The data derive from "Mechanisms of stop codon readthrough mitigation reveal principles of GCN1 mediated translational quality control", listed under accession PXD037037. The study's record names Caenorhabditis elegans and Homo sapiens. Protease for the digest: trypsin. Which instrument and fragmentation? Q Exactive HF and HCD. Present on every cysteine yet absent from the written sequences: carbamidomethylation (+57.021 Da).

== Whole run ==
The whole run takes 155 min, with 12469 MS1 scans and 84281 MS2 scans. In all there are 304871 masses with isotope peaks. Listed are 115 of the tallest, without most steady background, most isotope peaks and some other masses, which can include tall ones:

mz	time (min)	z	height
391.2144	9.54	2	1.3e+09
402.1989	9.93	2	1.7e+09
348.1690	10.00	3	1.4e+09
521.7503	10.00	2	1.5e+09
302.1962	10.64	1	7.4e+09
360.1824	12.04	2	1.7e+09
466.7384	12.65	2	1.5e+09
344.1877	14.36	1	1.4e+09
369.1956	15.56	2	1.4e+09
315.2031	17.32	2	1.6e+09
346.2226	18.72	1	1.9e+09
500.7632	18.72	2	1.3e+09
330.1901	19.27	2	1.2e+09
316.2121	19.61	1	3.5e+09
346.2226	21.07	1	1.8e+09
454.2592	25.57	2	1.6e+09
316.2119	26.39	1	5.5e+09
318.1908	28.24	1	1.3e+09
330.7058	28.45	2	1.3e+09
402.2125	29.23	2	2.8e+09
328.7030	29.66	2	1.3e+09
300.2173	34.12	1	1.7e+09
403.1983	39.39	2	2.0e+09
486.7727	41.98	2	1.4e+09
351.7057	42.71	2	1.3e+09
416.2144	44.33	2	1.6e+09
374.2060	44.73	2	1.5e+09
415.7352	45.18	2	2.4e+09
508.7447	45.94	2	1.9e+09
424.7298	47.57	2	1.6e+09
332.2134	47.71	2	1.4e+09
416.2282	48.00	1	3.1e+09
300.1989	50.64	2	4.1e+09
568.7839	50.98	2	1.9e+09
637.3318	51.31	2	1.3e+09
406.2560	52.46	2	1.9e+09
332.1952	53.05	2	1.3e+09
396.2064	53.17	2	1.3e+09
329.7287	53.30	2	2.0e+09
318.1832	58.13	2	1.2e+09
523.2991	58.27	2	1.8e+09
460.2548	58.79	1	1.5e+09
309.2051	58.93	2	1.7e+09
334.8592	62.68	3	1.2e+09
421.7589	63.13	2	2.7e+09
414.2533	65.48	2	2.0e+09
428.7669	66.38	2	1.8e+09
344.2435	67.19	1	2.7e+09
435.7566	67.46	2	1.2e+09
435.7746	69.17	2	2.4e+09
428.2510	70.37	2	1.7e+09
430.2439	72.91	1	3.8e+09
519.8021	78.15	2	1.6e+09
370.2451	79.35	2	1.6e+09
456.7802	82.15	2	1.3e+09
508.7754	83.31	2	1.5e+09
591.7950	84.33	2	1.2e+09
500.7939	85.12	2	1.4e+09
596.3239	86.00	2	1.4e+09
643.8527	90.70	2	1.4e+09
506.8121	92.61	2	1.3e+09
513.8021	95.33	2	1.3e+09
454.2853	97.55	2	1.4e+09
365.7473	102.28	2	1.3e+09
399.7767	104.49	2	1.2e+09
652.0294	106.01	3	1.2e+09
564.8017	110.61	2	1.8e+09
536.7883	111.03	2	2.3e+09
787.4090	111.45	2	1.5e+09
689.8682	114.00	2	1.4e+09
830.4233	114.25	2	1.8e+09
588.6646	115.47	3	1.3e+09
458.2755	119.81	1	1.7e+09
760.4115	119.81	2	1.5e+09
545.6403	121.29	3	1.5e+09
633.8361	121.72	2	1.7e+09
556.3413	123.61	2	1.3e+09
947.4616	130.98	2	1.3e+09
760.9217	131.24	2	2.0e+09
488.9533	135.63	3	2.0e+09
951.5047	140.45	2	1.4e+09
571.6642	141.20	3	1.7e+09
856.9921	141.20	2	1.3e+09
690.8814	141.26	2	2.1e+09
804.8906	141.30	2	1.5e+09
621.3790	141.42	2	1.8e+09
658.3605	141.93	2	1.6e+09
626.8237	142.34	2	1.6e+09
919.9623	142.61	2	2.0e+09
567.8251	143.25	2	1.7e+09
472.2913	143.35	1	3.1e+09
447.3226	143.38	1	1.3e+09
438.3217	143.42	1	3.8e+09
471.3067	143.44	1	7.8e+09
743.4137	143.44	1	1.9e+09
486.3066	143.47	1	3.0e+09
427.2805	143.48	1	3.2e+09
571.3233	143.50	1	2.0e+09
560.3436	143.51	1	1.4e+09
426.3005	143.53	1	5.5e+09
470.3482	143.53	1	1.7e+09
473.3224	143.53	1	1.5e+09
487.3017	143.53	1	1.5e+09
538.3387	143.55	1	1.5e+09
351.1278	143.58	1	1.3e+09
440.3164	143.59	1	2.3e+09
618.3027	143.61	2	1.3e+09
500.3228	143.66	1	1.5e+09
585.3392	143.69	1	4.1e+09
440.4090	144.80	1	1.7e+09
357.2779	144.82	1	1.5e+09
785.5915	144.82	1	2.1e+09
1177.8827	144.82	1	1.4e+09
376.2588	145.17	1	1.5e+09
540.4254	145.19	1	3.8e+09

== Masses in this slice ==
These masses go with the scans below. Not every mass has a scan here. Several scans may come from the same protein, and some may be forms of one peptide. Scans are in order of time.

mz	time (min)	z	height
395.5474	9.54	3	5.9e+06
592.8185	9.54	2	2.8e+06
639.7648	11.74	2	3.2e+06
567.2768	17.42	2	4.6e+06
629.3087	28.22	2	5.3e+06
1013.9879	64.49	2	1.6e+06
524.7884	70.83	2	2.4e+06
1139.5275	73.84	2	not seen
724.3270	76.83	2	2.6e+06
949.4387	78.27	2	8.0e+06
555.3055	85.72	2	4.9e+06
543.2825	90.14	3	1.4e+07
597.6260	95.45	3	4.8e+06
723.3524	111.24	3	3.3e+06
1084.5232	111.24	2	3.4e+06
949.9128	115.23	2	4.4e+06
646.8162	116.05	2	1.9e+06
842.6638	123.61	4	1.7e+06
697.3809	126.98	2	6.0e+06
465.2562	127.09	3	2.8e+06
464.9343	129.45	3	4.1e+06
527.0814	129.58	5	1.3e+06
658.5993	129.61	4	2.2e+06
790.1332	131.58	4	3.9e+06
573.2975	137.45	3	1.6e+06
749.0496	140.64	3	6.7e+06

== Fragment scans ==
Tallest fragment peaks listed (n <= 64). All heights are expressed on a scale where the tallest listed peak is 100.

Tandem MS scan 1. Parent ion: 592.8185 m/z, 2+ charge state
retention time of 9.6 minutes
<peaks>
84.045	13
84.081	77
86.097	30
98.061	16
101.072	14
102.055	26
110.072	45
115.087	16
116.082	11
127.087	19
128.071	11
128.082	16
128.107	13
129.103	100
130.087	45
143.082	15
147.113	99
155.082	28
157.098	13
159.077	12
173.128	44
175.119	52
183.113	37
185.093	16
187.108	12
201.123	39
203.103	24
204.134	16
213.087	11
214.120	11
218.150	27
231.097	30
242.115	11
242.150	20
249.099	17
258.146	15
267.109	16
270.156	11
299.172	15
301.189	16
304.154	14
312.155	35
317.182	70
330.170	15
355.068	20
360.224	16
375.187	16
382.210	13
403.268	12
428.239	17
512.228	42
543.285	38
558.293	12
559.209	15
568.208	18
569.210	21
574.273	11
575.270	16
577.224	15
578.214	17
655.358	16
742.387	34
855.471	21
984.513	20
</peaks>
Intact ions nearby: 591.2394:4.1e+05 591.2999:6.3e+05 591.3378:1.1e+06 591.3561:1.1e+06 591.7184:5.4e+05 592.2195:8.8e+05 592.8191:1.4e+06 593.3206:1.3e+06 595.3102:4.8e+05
Annotated peaks:
84.045  immonium E-H2O
84.081  immonium K-NH3
86.097  immonium L/I
101.072  immonium Q
102.055  immonium E
110.072  immonium H
129.103  y(1)-H2O
130.087  y(1)-NH3
147.113  y(1)
173.128  a(2)
183.113  b(2)-H2O
201.123  b(2)
312.155  b(3)-H2O
330.170  b(3)
403.268  y(3)
428.239  y(7)++
543.285  y(9)++
655.358  y(5)
742.387  y(6)
855.471  y(7)
984.513  y(8)
Rank 1: VTELSHDQKK, probability 0.99
Source protein: 2-oxoglutarate dehydrogenase, mitochondrial (ogdh-1, O61199)

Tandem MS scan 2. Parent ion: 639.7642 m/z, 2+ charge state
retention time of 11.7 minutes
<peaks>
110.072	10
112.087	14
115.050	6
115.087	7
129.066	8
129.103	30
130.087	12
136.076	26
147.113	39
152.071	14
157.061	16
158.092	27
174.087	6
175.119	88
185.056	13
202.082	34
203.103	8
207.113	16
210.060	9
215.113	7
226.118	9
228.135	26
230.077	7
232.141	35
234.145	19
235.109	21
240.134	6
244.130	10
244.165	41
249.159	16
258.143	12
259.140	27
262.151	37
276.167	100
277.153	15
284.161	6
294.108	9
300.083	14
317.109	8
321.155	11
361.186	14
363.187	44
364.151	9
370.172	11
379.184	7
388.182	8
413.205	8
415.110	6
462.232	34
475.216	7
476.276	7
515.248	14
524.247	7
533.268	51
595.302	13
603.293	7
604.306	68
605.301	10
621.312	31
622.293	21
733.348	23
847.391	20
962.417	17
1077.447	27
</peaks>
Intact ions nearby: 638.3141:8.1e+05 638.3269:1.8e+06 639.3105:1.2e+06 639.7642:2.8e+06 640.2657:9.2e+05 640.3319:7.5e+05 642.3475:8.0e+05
Annotated peaks:
112.087  immonium R-NH3
158.092  y(1)-NH3
174.087  a(2)
175.119  y(1)
185.056  b(2)-NH3
202.082  b(2)
215.113  y(2)-NH3
226.118  int(AAT-H2O)
232.141  y(2)
244.130  int(AAT)
300.083  b(3)-NH3
317.109  b(3)
361.186  y(3)
415.110  b(4)-NH3
462.232  y(4)
533.268  y(5)
604.306  y(6)
733.348  y(7)
847.391  y(8)
962.417  y(9)
1077.447  y(10)
Rank 1: SNDDNEAATEGR, probability 0.99
Source protein: AO13 ankyrin (unc-44, Q17343)

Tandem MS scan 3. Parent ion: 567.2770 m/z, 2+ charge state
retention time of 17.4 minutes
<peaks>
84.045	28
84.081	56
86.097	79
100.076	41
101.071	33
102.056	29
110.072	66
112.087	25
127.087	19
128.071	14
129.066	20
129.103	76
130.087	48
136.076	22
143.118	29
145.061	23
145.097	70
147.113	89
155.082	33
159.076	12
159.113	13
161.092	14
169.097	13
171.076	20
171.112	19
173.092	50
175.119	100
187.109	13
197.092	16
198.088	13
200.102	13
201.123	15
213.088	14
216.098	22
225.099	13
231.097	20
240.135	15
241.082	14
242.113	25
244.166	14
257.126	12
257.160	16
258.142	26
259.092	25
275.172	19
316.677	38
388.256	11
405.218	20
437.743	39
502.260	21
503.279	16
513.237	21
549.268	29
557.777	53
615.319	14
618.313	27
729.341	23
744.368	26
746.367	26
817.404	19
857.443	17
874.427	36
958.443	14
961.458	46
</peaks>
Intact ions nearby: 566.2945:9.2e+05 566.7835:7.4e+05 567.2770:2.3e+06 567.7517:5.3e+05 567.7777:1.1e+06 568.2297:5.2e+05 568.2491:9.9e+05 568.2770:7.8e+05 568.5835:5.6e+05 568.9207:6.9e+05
Annotated peaks:
84.045  immonium Q-NH3
84.081  immonium K-NH3
86.097  immonium L/I
101.071  immonium Q
129.103  y(1)-H2O
130.087  y(1)-NH3
145.097  a(2)
147.113  y(1)
155.082  b(2)-H2O
173.092  b(2)
198.088  int(SGA-H2O)
216.098  int(SGA)
242.113  b(3)-H2O
257.126  int(GAQ)
257.160  y(2)-H2O
258.142  y(2)-NH3
275.172  y(2)
388.256  y(3)
503.279  y(4)
618.313  y(5)
729.341  y(6)-NH3
746.367  y(6)
817.404  y(7)
874.427  y(8)
961.458  y(9)
Rank 1: ATSGAQDDLQK, probability 0.99
Source protein: AAA+ ATPase domain-containing protein (ppgn-1, G5EDB6)

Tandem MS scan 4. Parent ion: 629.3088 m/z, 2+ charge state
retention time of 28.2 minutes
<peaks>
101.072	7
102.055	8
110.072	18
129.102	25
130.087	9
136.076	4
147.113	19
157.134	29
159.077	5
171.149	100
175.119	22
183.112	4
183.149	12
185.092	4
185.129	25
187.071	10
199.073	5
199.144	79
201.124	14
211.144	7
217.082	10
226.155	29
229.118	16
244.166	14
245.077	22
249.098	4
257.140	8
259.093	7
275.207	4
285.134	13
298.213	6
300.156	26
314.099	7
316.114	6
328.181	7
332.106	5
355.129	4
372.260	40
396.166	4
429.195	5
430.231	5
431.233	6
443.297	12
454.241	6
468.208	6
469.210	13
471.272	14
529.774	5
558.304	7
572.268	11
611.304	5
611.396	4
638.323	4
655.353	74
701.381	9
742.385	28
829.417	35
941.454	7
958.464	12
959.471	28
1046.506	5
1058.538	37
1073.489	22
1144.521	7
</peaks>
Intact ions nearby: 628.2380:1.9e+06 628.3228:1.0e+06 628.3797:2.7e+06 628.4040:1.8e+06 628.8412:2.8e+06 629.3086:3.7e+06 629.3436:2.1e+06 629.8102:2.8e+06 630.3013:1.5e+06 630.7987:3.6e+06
Annotated peaks:
101.072  immonium Q
102.055  immonium E
157.134  a(2)
175.119  y(1)
185.129  b(2)
300.156  b(3)
316.114  int(ADE)
328.181  y(6)++
429.195  b(4)
454.241  y(4)-NH3
471.272  y(4)
558.304  y(5)
638.323  y(6)-NH3
655.353  y(6)
742.385  y(7)
829.417  y(8)
958.464  y(9)
1073.489  y(10)
1144.521  y(11)
Rank 1: LADESSPSPAQR, probability 0.99
Source protein: AO13 ankyrin (unc-44, Q17343)

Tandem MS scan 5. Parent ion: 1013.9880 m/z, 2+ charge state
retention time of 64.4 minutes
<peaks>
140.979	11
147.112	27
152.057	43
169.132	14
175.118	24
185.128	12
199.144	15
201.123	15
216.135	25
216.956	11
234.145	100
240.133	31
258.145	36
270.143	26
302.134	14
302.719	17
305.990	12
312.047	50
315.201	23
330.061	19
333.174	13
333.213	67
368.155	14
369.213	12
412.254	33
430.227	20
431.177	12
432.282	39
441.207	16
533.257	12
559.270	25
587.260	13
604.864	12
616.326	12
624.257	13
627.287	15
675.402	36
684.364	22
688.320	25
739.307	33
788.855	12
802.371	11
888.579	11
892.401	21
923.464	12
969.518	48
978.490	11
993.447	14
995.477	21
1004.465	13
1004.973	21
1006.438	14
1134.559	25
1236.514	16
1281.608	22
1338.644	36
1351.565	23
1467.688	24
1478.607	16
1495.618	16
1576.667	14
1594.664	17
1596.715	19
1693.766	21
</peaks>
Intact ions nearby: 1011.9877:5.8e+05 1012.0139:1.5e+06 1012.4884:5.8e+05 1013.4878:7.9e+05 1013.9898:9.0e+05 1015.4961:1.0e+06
Annotated peaks:
147.112  y(1)
199.144  int(VV)
216.135  y(2)-H2O
234.145  y(2)
240.133  b(2)-H2O
258.145  b(2)
302.134  int(ETA)
315.201  y(3)-H2O
333.213  y(3)
430.227  b(4)
431.177  int(ETAE)
432.282  y(4)
559.270  b(5)
675.402  y(7)
688.320  b(6)
739.307  b(14)-H2O++
788.855  b(15)-H2O++
892.401  b(8)
993.447  b(9)
1004.465  p-H2O++
1004.973  p-NH3++
1134.559  y(11)
1236.514  b(11)
1281.608  y(12)
1338.644  y(13)
1351.565  b(12)
1467.688  y(14)
1478.607  b(14)-NH3
1495.618  b(14)
1576.667  b(15)-H2O
1594.664  b(15)
1596.715  y(15)
1693.766  b(16)
Rank 1: KETAEEGFTNEDGSVVVSK as its M+1 isotope, probability 0.99
Source protein: AO13 ankyrin (unc-44, Q17343)

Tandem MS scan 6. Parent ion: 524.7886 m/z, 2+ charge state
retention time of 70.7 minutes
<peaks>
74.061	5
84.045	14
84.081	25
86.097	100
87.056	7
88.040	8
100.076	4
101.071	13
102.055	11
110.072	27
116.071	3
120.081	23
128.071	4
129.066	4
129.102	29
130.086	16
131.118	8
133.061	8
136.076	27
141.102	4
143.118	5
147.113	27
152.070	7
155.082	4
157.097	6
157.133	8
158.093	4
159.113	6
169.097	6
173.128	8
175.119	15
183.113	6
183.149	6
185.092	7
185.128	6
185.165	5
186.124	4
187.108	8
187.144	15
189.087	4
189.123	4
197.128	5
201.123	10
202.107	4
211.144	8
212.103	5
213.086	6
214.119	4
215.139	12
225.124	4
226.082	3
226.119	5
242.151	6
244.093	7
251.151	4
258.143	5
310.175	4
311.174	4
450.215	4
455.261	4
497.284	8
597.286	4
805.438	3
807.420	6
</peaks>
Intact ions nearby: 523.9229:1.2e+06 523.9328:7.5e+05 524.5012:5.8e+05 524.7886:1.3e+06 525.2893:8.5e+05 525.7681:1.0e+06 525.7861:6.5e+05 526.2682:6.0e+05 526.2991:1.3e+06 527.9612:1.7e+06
Annotated peaks:
84.045  immonium E-H2O
84.081  immonium K-NH3
86.097  immonium L/I
101.071  immonium Q
102.055  immonium E
120.081  immonium F
129.102  y(1)-H2O
130.086  y(1)-NH3
147.113  y(1)
225.124  b(2)-NH3
242.151  b(2)
258.143  y(2)-H2O
450.215  y(4)
597.286  y(5)
807.420  y(7)
Rank 1: IQPIFSSEK, probability 0.95
Source protein: Histone-lysine N-methyltransferase mes-2 (mes-2, O17514)

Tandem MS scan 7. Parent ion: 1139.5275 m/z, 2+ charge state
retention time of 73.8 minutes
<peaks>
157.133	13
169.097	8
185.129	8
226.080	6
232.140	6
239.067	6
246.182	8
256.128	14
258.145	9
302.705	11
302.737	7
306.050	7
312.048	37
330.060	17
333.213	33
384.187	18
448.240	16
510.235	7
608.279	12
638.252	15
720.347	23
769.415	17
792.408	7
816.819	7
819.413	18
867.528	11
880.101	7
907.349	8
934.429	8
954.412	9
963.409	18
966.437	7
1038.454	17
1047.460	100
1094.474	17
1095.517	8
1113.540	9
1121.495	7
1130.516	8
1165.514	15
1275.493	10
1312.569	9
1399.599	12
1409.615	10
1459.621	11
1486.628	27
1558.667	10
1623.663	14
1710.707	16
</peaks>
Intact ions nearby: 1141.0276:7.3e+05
Annotated peaks:
157.133  a(2)
169.097  int(PA)
185.129  b(2)
246.182  y(2)
256.128  int(PAS)
333.213  y(3)
384.187  int(PASQ)
448.240  y(4)
608.279  int(PASQSH)
720.347  y(7)
792.408  b(8)
819.413  y(8)
954.412  y(18)-H2O++
963.409  y(18)++
1038.454  y(20)-H2O++
1047.460  y(20)++
1094.474  y(10)
1095.517  b(11)-H2O
1113.540  b(11)
1130.516  p-H2O++
1165.514  y(11)
1312.569  y(12)
1399.599  y(13)
1459.621  b(14)
1486.628  y(14)
1558.667  b(15)
1710.707  y(16)
Rank 1: ALPASQSHSSFACDVSNADSVK, probability 0.99
Source protein: (3R)-3-hydroxyacyl-CoA dehydrogenase (dhs-25, Q19246)

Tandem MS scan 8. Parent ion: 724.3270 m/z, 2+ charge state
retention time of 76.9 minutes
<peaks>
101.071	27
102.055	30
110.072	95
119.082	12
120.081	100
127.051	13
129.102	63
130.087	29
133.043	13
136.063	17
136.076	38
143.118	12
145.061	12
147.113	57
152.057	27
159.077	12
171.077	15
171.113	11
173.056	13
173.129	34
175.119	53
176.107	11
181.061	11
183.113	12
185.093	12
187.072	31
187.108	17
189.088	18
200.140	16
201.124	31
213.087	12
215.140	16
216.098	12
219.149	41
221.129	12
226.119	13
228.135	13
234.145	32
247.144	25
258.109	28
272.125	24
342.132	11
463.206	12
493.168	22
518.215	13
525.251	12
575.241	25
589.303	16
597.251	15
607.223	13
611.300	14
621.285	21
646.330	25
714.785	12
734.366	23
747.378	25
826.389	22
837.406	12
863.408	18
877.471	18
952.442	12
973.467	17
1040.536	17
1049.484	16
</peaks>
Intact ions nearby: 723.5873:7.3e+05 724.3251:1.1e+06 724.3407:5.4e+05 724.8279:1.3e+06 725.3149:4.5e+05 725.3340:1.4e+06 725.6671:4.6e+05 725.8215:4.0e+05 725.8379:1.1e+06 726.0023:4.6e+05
Annotated peaks:
101.071  immonium Q
102.055  a(1)
120.081  immonium F
129.102  y(1)-H2O
130.087  y(1)-NH3
147.113  y(1)
189.088  a(2)
611.300  y(5)
826.389  y(7)
973.467  y(8)
Rank 1: ESGEAFSQFTSEK as its M+1 isotope, probability 0.60
Source protein: AO13 ankyrin (unc-44, Q17343), if the peptide is right

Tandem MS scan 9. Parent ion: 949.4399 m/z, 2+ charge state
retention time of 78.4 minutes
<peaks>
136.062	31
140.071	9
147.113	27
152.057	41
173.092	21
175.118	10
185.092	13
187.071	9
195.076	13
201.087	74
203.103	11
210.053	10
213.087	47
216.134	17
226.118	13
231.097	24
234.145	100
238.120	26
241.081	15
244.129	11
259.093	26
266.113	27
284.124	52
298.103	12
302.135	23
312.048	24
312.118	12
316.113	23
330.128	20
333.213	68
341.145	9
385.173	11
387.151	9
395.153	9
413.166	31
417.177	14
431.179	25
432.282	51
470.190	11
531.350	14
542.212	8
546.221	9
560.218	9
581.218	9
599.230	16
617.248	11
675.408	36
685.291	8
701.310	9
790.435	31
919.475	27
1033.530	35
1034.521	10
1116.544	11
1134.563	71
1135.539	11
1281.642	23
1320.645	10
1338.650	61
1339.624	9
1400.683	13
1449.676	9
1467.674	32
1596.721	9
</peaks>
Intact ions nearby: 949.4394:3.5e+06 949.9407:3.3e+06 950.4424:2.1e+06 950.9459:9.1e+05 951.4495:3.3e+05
Annotated peaks:
147.113  y(1)
173.092  int(TA)
187.071  int(EG)
201.087  int(AE)
203.103  a(2)
213.087  b(2)-H2O
216.134  y(2)-H2O
226.118  int(GSV-H2O)
231.097  b(2)
234.145  y(2)
241.081  int(EE-H2O)
244.129  int(GSV)
259.093  int(EE)
284.124  b(3)-H2O
298.103  int(EEG-H2O)
302.135  b(3)
312.118  int(AEE-H2O)
316.113  int(EEG)
330.128  int(AEE)
333.213  y(3)
387.151  int(AEEG)
413.166  b(4)-H2O
431.179  b(4)
432.282  y(4)
531.350  y(5)
542.212  b(5)-H2O
560.218  b(5)
599.230  b(6)-H2O
617.248  b(6)
675.408  y(7)
790.435  y(8)
919.475  y(9)
1033.530  y(10)
1116.544  y(11)-H2O
1134.563  y(11)
1281.642  y(12)
1320.645  y(13)-H2O
1338.650  y(13)
1449.676  y(14)-H2O
1467.674  y(14)
1596.721  y(15)
Rank 1: ETAEEGFTNEDGSVVVSK, probability 0.99
Source protein: AO13 ankyrin (unc-44, Q17343)

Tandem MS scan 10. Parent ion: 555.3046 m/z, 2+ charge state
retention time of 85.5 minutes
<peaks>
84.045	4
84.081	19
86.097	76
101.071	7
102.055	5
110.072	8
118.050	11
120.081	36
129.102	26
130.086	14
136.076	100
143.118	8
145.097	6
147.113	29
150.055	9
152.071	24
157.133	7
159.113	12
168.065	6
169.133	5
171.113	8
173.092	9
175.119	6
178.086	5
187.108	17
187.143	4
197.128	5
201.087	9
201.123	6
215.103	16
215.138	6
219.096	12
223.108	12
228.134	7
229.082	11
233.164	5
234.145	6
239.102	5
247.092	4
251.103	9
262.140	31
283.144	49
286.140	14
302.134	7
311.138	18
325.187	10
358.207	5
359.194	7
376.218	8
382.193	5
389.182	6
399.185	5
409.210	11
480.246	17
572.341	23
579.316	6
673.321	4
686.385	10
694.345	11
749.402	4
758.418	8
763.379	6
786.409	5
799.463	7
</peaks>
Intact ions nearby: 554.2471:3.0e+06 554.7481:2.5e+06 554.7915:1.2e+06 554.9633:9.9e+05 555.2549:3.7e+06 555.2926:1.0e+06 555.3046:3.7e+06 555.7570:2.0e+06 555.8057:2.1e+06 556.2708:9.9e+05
Annotated peaks:
84.045  immonium Q-NH3
84.081  immonium K-NH3
86.097  immonium L/I
101.071  immonium Q
120.081  immonium F
129.102  y(1)-H2O
130.086  y(1)-NH3
136.076  immonium Y
147.113  y(1)
169.133  int(PV-CO)
197.128  int(PV)
228.134  int(IN)
283.144  a(2)
311.138  b(2)
325.187  int(INP)
358.207  y(3)-H2O
359.194  y(3)-NH3
376.218  y(3)
572.341  y(5)
686.385  y(6)
799.463  y(7)
Rank 1: YFINPVQTK, probability 0.99
Source protein: SCP domain-containing protein (CELE_Y105C5B.17, Q9NAM4)

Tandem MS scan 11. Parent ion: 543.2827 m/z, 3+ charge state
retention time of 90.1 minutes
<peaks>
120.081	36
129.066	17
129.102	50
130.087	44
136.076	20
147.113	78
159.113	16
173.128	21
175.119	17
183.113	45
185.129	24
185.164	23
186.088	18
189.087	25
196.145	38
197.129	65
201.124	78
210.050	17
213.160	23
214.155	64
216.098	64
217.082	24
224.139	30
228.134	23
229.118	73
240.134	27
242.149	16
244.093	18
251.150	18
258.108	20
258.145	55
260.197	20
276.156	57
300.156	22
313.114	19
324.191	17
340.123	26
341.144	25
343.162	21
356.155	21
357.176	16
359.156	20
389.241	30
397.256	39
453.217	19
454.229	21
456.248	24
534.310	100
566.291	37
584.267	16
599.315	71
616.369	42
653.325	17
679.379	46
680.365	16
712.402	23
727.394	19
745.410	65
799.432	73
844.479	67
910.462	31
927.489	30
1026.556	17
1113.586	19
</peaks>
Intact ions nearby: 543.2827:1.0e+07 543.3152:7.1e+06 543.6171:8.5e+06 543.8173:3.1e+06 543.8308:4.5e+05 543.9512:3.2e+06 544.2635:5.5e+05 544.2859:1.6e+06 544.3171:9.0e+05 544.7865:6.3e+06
Annotated peaks:
129.102  y(1)-H2O
130.087  y(1)-NH3
147.113  y(1)
201.124  a(2)
229.118  b(2)
240.134  int(ASV-H2O)
258.145  int(ASV)
260.197  y(2)
340.123  int(SDH)
397.256  y(3)
584.267  b(6)-H2O
599.315  y(5)
712.402  y(6)
799.432  y(7)
910.462  y(8)-NH3
927.489  y(8)
1026.556  y(9)
1113.586  y(10)
Rank 1: LDTNASVQSISDHLK, probability 0.99
Source protein: 2-oxoglutarate dehydrogenase, mitochondrial (ogdh-1, O61199)

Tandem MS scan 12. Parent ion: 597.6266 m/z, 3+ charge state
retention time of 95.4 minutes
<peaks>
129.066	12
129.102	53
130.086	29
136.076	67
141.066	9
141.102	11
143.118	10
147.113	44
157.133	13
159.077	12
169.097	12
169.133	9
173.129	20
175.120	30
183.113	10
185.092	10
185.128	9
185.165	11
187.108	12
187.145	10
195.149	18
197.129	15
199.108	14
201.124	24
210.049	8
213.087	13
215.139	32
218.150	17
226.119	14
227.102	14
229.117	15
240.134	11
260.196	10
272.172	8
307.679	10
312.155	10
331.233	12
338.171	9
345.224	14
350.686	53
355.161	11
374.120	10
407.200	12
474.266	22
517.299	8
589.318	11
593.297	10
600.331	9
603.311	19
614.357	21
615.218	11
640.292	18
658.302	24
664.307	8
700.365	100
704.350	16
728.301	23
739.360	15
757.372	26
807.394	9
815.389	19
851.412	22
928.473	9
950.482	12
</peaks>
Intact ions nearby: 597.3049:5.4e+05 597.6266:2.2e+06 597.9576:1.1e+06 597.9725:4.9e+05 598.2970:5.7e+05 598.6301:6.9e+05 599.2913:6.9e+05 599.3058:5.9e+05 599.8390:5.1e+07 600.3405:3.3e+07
Annotated peaks:
129.102  y(1)-H2O
130.086  y(1)-NH3
147.113  y(1)
173.129  a(2)
183.113  b(2)-H2O
201.124  b(2)
218.150  y(2)
331.233  y(3)
374.120  int(DEE)
589.318  y(5)
664.307  b(6)-CH4SO
704.350  y(6)
728.301  b(6)
851.412  y(7)
950.482  y(8)
Rank 1: ISNM[+15.9949]HELVFDEELAK, probability 0.99
Source protein: SCP domain-containing protein (CELE_Y105C5B.17, Q9NAM4)

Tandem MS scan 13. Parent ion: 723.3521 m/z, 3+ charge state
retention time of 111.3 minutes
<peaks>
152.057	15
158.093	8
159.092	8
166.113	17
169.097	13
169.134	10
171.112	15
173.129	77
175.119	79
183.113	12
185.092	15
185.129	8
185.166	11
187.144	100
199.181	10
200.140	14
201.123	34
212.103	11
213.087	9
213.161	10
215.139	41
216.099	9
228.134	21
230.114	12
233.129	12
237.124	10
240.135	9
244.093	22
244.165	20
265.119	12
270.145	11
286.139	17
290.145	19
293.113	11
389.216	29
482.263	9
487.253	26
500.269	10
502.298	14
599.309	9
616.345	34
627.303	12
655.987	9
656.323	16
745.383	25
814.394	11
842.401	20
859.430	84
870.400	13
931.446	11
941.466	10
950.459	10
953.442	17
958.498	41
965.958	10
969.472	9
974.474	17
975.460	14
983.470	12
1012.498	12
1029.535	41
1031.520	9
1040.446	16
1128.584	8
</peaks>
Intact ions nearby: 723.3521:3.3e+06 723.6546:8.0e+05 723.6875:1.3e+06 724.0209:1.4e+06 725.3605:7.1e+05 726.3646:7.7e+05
Annotated peaks:
158.093  y(1)-NH3
171.112  int(VA)
175.119  y(1)
185.166  int(IV-CO)
187.144  a(2)
200.140  int(NI-CO)
213.161  int(IV)
215.139  b(2)
216.099  int(NE-CO)
228.134  int(NI)
237.124  int(TY-CO)
244.093  int(NE)
265.119  int(TY)
286.139  int(DVA)
290.145  y(2)
293.113  int(YE)
389.216  y(3)
500.269  b(5)-H2O
502.298  y(4)
616.345  y(5)
745.383  y(6)
842.401  y(7)-NH3
859.430  y(7)
941.466  y(8)-NH3
958.498  y(8)
1012.498  y(9)-NH3
1029.535  y(9)
1040.446  b(9)
Rank 1: TITTTYEDDVAVNENIVDR, probability 0.99
Source protein: AO13 ankyrin (unc-44, Q17343)

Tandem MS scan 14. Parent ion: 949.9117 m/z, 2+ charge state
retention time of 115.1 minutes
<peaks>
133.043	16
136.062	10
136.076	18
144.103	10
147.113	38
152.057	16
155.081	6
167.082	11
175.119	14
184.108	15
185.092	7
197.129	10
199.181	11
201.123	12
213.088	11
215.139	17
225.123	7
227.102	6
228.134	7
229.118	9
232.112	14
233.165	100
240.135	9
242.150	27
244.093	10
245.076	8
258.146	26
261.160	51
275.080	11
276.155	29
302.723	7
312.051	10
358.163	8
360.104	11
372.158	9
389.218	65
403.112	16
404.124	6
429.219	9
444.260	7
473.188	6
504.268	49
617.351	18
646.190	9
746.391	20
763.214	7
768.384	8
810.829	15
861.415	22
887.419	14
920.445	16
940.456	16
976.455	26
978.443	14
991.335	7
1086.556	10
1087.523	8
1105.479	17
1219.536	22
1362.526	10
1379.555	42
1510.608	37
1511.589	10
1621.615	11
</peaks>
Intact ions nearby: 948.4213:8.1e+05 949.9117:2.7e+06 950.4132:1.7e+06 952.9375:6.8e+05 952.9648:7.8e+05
Annotated peaks:
133.043  immonium C(cam)
147.113  y(1)
201.123  int(ID-CO)
229.118  int(ID)
233.165  a(2)
242.150  int(LQ)
244.093  int(NE)
245.076  int(ED)
258.146  y(2)-H2O
261.160  b(2)
275.080  int(CN)
276.155  y(2)
358.163  int(DEI)
360.104  int(EDD)
389.218  b(3)
404.124  int(CNE)
473.188  int(DDEI)
504.268  y(4)
617.351  y(5)
746.391  y(6)
810.829  y(13)-H2O++
861.415  y(7)
976.455  y(8)
1105.479  y(9)
1219.536  y(10)
1362.526  y(11)-NH3
1379.555  y(11)
1510.608  b(12)
1621.615  y(13)-NH3
Rank 1: FLQMCNEDDEIDLEK, probability 0.99
Source protein: 2-oxoglutarate dehydrogenase, mitochondrial (ogdh-1, O61199)

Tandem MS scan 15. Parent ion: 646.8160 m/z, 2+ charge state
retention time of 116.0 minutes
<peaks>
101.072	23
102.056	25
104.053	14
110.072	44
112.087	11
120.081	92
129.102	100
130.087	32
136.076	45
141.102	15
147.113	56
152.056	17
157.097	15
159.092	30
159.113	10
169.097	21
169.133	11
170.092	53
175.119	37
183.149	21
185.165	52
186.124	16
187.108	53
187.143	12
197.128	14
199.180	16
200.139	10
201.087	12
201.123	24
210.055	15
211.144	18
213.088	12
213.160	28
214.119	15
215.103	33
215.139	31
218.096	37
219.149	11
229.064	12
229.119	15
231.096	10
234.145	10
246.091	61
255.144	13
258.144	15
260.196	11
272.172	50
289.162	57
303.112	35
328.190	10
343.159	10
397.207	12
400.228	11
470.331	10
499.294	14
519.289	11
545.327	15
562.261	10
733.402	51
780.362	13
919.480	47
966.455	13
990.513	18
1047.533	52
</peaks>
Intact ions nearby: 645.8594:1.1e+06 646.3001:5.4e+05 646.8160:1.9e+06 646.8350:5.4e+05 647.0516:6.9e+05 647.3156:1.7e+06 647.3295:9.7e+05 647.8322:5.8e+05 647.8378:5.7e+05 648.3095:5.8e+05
Annotated peaks:
101.072  immonium Q
104.053  immonium M
112.087  immonium R-NH3
120.081  immonium F
159.092  immonium W
175.119  y(1)
218.096  a(2)
229.064  b(2)-NH3
246.091  b(2)
255.144  y(2)-NH3
272.172  y(2)
303.112  b(3)
400.228  y(3)
499.294  y(4)
733.402  y(6)
919.480  y(7)
990.513  y(8)
1047.533  y(9)
Rank 1: NMGAWSFVQPR, probability 0.99
Source protein: 2-oxoglutarate dehydrogenase, mitochondrial (ogdh-1, O61199)

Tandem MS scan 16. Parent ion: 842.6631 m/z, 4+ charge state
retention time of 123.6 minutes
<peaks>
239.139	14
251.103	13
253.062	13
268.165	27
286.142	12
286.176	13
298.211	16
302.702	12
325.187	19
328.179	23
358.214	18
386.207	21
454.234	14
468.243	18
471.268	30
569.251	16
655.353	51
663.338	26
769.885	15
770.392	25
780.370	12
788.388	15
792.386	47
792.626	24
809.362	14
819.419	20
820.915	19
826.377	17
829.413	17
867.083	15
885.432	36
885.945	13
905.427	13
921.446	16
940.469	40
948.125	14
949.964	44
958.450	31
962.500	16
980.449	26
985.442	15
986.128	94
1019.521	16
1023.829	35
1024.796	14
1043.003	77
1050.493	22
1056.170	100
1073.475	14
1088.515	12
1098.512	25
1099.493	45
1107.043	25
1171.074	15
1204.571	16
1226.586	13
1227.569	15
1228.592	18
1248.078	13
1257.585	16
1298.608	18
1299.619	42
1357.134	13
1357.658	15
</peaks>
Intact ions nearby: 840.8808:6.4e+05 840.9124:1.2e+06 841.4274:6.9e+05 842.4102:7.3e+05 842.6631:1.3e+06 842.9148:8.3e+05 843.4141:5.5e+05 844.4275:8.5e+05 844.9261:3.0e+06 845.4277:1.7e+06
Annotated peaks:
325.187  int(PLN)
328.179  y(6)++
454.234  y(4)-NH3
471.268  y(4)
569.251  int(PLNED)
655.353  y(6)
820.915  y(15)++
829.413  y(8)
885.432  y(16)++
948.125  y(24)+++
949.964  y(17)++
958.450  y(9)
986.128  y(25)+++
1023.829  y(26)+++
1043.003  y(18)++
1056.170  y(27)+++
1073.475  y(10)
1107.043  y(19)++
1171.074  y(20)++
1226.586  y(21)-NH3++
1257.585  y(12)
1299.619  y(22)++
1357.134  y(23)++
Rank 1: TVPLNEDEQQKWEELNRLADESSPSPAQR as its M+1 isotope, probability 0.98
Source protein: AO13 ankyrin (unc-44, Q17343)

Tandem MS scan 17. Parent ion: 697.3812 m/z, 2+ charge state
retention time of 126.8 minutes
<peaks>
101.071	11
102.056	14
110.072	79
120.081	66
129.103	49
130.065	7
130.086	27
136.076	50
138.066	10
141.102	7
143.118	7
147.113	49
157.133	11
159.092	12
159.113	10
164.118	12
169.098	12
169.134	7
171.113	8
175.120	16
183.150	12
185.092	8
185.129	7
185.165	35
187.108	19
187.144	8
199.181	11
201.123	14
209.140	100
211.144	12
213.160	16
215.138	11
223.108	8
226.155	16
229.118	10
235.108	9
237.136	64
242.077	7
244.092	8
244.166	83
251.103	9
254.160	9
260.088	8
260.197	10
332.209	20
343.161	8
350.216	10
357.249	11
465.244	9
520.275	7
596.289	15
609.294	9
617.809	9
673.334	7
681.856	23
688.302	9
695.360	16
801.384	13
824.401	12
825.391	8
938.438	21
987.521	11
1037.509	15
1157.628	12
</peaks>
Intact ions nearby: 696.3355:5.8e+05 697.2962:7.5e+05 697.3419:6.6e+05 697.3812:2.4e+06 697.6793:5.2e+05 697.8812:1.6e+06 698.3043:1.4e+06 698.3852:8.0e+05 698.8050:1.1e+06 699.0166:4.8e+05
Annotated peaks:
102.056  immonium E
110.072  immonium H
129.103  y(1)-H2O
130.086  y(1)-NH3
147.113  y(1)
183.150  int(LP-CO)
185.165  int(VI-CO)
201.123  int(ID-CO)
209.140  a(2)
211.144  int(LP)
213.160  int(VI)
226.155  y(2)-H2O
229.118  int(ID)
237.136  b(2)
244.092  int(EN)
244.166  y(2)
332.209  b(3)-H2O
343.161  int(VEN)
350.216  b(3)
357.249  y(3)
465.244  b(4)
596.289  b(5)
695.360  b(6)
824.401  b(7)
938.438  b(8)
1037.509  b(9)
1157.628  y(10)
Rank 1: HVIDMVENVLPK, probability 0.99
Source protein: AAA+ ATPase domain-containing protein (ppgn-1, G5EDB6)

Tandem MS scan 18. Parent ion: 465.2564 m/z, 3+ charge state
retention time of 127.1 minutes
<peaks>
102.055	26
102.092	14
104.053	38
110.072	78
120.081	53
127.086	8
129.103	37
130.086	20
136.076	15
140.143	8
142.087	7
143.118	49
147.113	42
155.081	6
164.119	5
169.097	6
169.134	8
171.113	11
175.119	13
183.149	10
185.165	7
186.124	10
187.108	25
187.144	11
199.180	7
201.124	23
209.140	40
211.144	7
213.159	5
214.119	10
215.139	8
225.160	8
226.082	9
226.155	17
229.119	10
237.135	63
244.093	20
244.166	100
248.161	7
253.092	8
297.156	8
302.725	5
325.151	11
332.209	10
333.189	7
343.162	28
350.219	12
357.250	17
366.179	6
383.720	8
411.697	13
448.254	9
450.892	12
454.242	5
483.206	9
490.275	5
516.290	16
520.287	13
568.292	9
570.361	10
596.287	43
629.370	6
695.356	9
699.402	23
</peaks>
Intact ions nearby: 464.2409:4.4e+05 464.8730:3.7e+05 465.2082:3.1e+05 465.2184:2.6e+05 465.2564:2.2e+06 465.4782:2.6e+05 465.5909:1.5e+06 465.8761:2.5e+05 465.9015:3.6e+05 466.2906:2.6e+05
The same neutral mass as scan 17, in a different charge state and at about the same time. The peaks in common include scan 17's b(2), b(3), b(5), b(6), y(1), y(2) and y(3).
Annotated peaks:
102.055  immonium E
104.053  immonium M
110.072  immonium H
129.103  y(1)-H2O
130.086  y(1)-NH3
147.113  y(1)
183.149  int(LP-CO)
185.165  int(VI-CO)
186.124  int(NV-CO)
201.124  int(ID-CO)
209.140  a(2)
211.144  int(LP)
213.159  int(VI)
214.119  int(NV)
226.082  int(EN-H2O)
226.155  y(2)-H2O
229.119  int(ID)
237.135  b(2)
244.093  int(EN)
244.166  y(2)
325.151  int(VEN-H2O)
332.209  b(3)-H2O
343.162  int(VEN)
350.219  b(3)
357.250  y(3)
568.292  a(5)
570.361  y(5)
596.287  b(5)
695.356  b(6)
699.402  y(6)
Rank 1: HVIDMVENVLPK, probability 0.99
Source protein: AAA+ ATPase domain-containing protein (ppgn-1, G5EDB6)

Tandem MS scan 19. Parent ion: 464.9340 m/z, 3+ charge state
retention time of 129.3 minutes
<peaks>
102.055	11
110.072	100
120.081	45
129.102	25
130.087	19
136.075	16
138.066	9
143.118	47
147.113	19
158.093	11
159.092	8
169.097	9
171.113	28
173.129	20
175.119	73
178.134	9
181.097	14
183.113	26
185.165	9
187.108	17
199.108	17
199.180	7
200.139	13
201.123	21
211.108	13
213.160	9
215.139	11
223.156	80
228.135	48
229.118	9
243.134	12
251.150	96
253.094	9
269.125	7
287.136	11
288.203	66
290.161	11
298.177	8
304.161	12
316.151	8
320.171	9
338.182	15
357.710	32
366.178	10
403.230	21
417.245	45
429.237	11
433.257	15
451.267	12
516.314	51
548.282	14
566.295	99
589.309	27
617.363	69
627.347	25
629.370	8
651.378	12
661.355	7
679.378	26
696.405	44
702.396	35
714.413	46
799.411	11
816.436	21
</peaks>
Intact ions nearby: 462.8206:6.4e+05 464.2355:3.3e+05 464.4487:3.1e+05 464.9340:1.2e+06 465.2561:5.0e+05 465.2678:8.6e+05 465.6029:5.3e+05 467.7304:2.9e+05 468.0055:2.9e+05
Annotated peaks:
102.055  immonium E
110.072  immonium H
158.093  y(1)-NH3
171.113  int(PT-CO)
173.129  int(IS-CO)
175.119  y(1)
181.097  int(PT-H2O)
183.113  int(IS-H2O)
185.165  int(VL-CO)
199.108  int(PT)
201.123  int(IS)
213.160  int(VL)
215.139  int(LE-CO)
223.156  a(2)
229.118  int(ID)
243.134  int(LE)
251.150  b(2)
287.136  y(2)-NH3
298.177  int(PTV)
304.161  y(2)
316.151  int(SID)
320.171  b(3)-H2O
338.182  b(3)
357.710  y(6)++
417.245  y(3)
429.237  int(ISID)
433.257  b(4)-H2O
451.267  b(4)
516.314  y(4)
548.282  b(5)-H2O
566.295  b(5)
617.363  y(5)
651.378  a(6)
679.378  b(6)
696.405  y(6)-H2O
714.413  y(6)
Rank 1: HISIDLPTVLER, probability 0.99
Source protein: AAA+ ATPase domain-containing protein (ppgn-1, G5EDB6)

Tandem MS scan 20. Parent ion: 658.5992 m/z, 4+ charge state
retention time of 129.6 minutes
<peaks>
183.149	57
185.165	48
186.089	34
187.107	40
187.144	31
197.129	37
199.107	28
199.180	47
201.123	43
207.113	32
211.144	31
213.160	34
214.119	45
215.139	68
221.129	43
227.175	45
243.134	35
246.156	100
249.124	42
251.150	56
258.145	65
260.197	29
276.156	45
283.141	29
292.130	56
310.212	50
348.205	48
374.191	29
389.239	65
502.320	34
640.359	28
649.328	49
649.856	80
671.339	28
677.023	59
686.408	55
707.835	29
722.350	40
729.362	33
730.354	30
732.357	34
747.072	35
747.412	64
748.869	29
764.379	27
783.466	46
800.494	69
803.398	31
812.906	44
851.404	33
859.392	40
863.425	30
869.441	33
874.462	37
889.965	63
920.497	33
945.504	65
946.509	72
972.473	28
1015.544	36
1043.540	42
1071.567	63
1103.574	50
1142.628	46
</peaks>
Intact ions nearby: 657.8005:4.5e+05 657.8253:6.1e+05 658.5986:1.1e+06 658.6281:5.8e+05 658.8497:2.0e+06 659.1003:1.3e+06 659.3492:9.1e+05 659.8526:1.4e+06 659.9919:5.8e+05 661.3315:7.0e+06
Annotated peaks:
258.145  y(2)-H2O
276.156  y(2)
292.130  b(3)
348.205  int(PLH)
389.239  y(3)
502.320  y(4)
640.359  y(11)++
677.023  y(18)+++
722.350  b(7)-H2O
747.072  y(20)+++
747.412  y(20)+++ isotope
783.466  y(7)-NH3
800.494  y(7)
889.965  y(16)++
946.509  y(17)++
1071.567  y(19)++
1142.628  y(10)
Rank 1: SGFTPLHIAAHYGHENVGQLLLEK, probability 0.99
Source protein: AO13 ankyrin (unc-44, Q17343)

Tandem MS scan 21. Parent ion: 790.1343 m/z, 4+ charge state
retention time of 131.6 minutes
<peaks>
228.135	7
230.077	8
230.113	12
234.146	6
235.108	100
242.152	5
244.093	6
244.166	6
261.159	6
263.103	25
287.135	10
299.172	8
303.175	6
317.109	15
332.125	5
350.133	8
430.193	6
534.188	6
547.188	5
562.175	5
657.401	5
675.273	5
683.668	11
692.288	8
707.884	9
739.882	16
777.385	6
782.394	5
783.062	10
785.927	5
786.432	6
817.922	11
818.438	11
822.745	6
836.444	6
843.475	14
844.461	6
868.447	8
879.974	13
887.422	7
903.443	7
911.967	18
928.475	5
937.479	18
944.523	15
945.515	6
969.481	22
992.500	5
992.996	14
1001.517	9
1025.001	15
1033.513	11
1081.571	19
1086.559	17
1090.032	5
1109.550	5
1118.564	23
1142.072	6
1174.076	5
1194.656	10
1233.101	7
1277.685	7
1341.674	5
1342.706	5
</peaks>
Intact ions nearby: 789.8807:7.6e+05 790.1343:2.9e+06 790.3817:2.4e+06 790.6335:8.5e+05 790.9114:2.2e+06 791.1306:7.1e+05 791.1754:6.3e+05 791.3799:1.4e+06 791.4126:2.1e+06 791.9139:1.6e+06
Annotated peaks:
228.135  int(NL)
230.077  int(DN)
230.113  int(TQ)
235.108  a(2)
242.152  int(LQ)
244.093  int(QD)
263.103  b(2)
287.135  int(TQG)
299.172  int(QGL)
303.175  y(2)
317.109  int(SDN)
332.125  b(3)-H2O
350.133  b(3)
430.193  int(SDNL)
562.175  b(5)-NH3
657.401  y(5)
675.273  b(6)-NH3
692.288  b(6)
707.884  y(12)-CH4SO++
739.882  y(12)++
785.927  y(14)-CH4SO++
786.432  y(6)
817.922  y(14)++
836.444  y(15)-CH4SO++
843.475  y(7)
868.447  y(15)++
903.443  y(16)-NH3++
911.967  y(16)++
937.479  y(17)-CH4SO++
944.523  y(8)
969.481  y(17)++
1025.001  y(18)-NH3++
1033.513  y(18)++
1081.571  y(9)
1086.559  y(20)-CH4SO++
1090.032  y(19)++
1109.550  y(20)-H2O++
1118.564  y(20)++
1174.076  y(21)-NH3++
1194.656  y(10)
1233.101  y(22)++
1277.685  y(11)-CH4SO
1341.674  y(11)
Rank 1: DFSDNLTQGLQDSTGVHM[+15.9949]IHTGEQLLQR as its M+1 isotope, probability 0.95
Source protein: AO13 ankyrin (unc-44, Q17343)

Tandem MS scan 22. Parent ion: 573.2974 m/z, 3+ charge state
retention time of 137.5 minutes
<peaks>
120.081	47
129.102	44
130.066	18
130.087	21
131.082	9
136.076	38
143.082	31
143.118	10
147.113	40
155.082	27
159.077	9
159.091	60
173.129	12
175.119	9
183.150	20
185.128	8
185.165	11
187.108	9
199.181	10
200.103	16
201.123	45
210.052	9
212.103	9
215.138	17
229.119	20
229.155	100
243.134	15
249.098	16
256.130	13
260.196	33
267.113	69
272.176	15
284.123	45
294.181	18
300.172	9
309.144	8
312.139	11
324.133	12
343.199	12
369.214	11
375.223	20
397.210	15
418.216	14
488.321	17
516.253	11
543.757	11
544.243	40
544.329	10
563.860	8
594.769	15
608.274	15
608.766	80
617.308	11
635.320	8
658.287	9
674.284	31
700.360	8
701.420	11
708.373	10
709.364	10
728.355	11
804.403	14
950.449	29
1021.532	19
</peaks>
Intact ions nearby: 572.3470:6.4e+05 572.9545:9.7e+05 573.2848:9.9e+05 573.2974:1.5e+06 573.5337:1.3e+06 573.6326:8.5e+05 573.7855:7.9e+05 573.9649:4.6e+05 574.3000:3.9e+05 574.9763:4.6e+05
Annotated peaks:
120.081  immonium F
129.102  y(1)-H2O
130.087  y(1)-NH3
136.076  immonium Y
143.082  b(2)
147.113  y(1)
159.091  immonium W
200.103  b(3)
256.130  int(GTP)
284.123  int(PGE)
294.181  y(2)
397.210  int(PGEI)
544.329  y(4)
700.360  y(12)-H2O++
709.364  y(12)++
1021.532  y(8)
Rank 1: AAGTPGEIAGYWHIFK, probability 0.90
Source protein: Gamma-glutamyltranspeptidase 1 (CELE_T03D8.6, B5BM47)

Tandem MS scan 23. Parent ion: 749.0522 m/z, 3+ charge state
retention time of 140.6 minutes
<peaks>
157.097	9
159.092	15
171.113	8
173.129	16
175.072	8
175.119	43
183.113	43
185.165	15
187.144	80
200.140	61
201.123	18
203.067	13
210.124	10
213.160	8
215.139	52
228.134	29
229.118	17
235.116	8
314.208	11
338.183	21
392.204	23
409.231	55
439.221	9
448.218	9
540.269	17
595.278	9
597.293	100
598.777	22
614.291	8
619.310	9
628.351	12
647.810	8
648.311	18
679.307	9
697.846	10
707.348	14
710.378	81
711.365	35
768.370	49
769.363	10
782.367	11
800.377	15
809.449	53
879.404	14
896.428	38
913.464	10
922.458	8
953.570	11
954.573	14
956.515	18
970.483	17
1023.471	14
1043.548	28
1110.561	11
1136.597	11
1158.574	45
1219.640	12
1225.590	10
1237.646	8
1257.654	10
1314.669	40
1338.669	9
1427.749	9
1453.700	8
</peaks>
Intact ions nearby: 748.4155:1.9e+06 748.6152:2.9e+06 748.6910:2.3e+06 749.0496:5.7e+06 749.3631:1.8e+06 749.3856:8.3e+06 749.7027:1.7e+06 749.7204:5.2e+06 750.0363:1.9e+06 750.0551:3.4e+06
Annotated peaks:
157.097  int(GV)
171.113  int(LG)
175.072  int(SS)
175.119  y(1)
185.165  int(VI-CO)
187.144  int(TL-CO)
200.140  a(2)
201.123  int(ID-CO)
203.067  int(DS)
210.124  b(2)-H2O
213.160  int(VI)
215.139  int(TL)
228.134  b(2)
229.118  int(ID)
392.204  y(3)-NH3
409.231  y(3)
439.221  b(4)-NH3
540.269  y(4)
597.293  y(5)
710.378  y(6)
800.377  b(8)-H2O
809.449  y(7)
913.464  b(9)-H2O
956.515  y(8)
970.483  b(10)-H2O
1043.548  y(9)
1158.574  y(10)
1257.654  y(11)
1314.669  y(12)
1427.749  y(13)
Rank 1: QVIDSSSTLGVDSFVIGMPHR, probability 0.99
Source protein: 2-oxoglutarate dehydrogenase, mitochondrial (ogdh-1, O61199)
Likely co-fragmented peptide: HLYTLPGNDVINAMSFSPNR (3+, m/z 749.38): b(5) 628.351, y(6) 707.348, y(9) 1023.471, b(10) 1110.561

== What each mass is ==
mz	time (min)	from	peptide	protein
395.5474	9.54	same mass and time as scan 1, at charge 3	VTELSHDQKK	ogdh-1
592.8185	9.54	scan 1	VTELSHDQKK	ogdh-1
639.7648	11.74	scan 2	SNDDNEAATEGR	unc-44
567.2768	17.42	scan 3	ATSGAQDDLQK	ppgn-1
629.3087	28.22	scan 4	LADESSPSPAQR	unc-44
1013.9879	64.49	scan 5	KETAEEGFTNEDGSVVVSK as its M+1 isotope	unc-44
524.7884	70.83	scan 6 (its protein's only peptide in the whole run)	IQPIFSSEK	mes-2 (rests on one peptide)
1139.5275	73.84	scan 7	ALPASQSHSSFACDVSNADSVK	dhs-25
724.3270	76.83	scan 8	ESGEAFSQFTSEK as its M+1 isotope (uncertain)	unc-44, if the peptide is right
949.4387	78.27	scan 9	ETAEEGFTNEDGSVVVSK	unc-44
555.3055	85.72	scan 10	YFINPVQTK	SCP domain-containing protein (Q9NAM4)
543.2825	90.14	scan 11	LDTNASVQSISDHLK	ogdh-1
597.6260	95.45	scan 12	ISNM[+15.9949]HELVFDEELAK	SCP domain-containing protein (Q9NAM4)
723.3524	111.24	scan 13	TITTTYEDDVAVNENIVDR	unc-44
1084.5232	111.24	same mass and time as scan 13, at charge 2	TITTTYEDDVAVNENIVDR	unc-44
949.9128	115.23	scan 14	FLQMCNEDDEIDLEK	ogdh-1
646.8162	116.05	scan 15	NMGAWSFVQPR	ogdh-1
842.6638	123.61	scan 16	TVPLNEDEQQKWEELNRLADESSPSPAQR as its M+1 isotope	unc-44
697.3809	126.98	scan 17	HVIDMVENVLPK	ppgn-1
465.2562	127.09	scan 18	HVIDMVENVLPK	ppgn-1
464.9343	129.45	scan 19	HISIDLPTVLER	ppgn-1
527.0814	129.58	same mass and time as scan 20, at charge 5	SGFTPLHIAAHYGHENVGQLLLEK	unc-44
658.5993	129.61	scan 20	SGFTPLHIAAHYGHENVGQLLLEK	unc-44
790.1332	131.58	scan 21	DFSDNLTQGLQDSTGVHM[+15.9949]IHTGEQLLQR as its M+1 isotope	unc-44
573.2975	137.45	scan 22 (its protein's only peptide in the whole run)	AAGTPGEIAGYWHIFK	Gamma-glutamyltranspeptidase 1 (B5BM47) (rests on one peptide)
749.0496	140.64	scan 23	QVIDSSSTLGVDSFVIGMPHR	ogdh-1

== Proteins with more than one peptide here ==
- Scans 1, 11, 14, 15 and 23: 5 peptides of 2-oxoglutarate dehydrogenase, mitochondrial (ogdh-1, O61199). These scans cover residues 126-140, 248-257, 297-317, 798-812 and 964-974 of its 1029 residues.
- Scans 2, 4, 5, 9, 13, 16, 20 and 21: 8 peptides of AO13 ankyrin (unc-44, Q17343). These scans cover residues 226-249, 860-887, 1432-1443, 1696-1743 and 1830-1848 of its 6994 residues. Scan 8 may belong here too.
- Scans 3, 17, 18 and 19: 3 peptides of AAA+ ATPase domain-containing protein (ppgn-1, G5EDB6). These scans cover residues 455-466, 624-634 and 733-744 of its 747 residues.
- Scans 10 and 12: 2 peptides of SCP domain-containing protein (CELE_Y105C5B.17, Q9NAM4). These scans cover residues 49-63 and 104-112 of its 186 residues.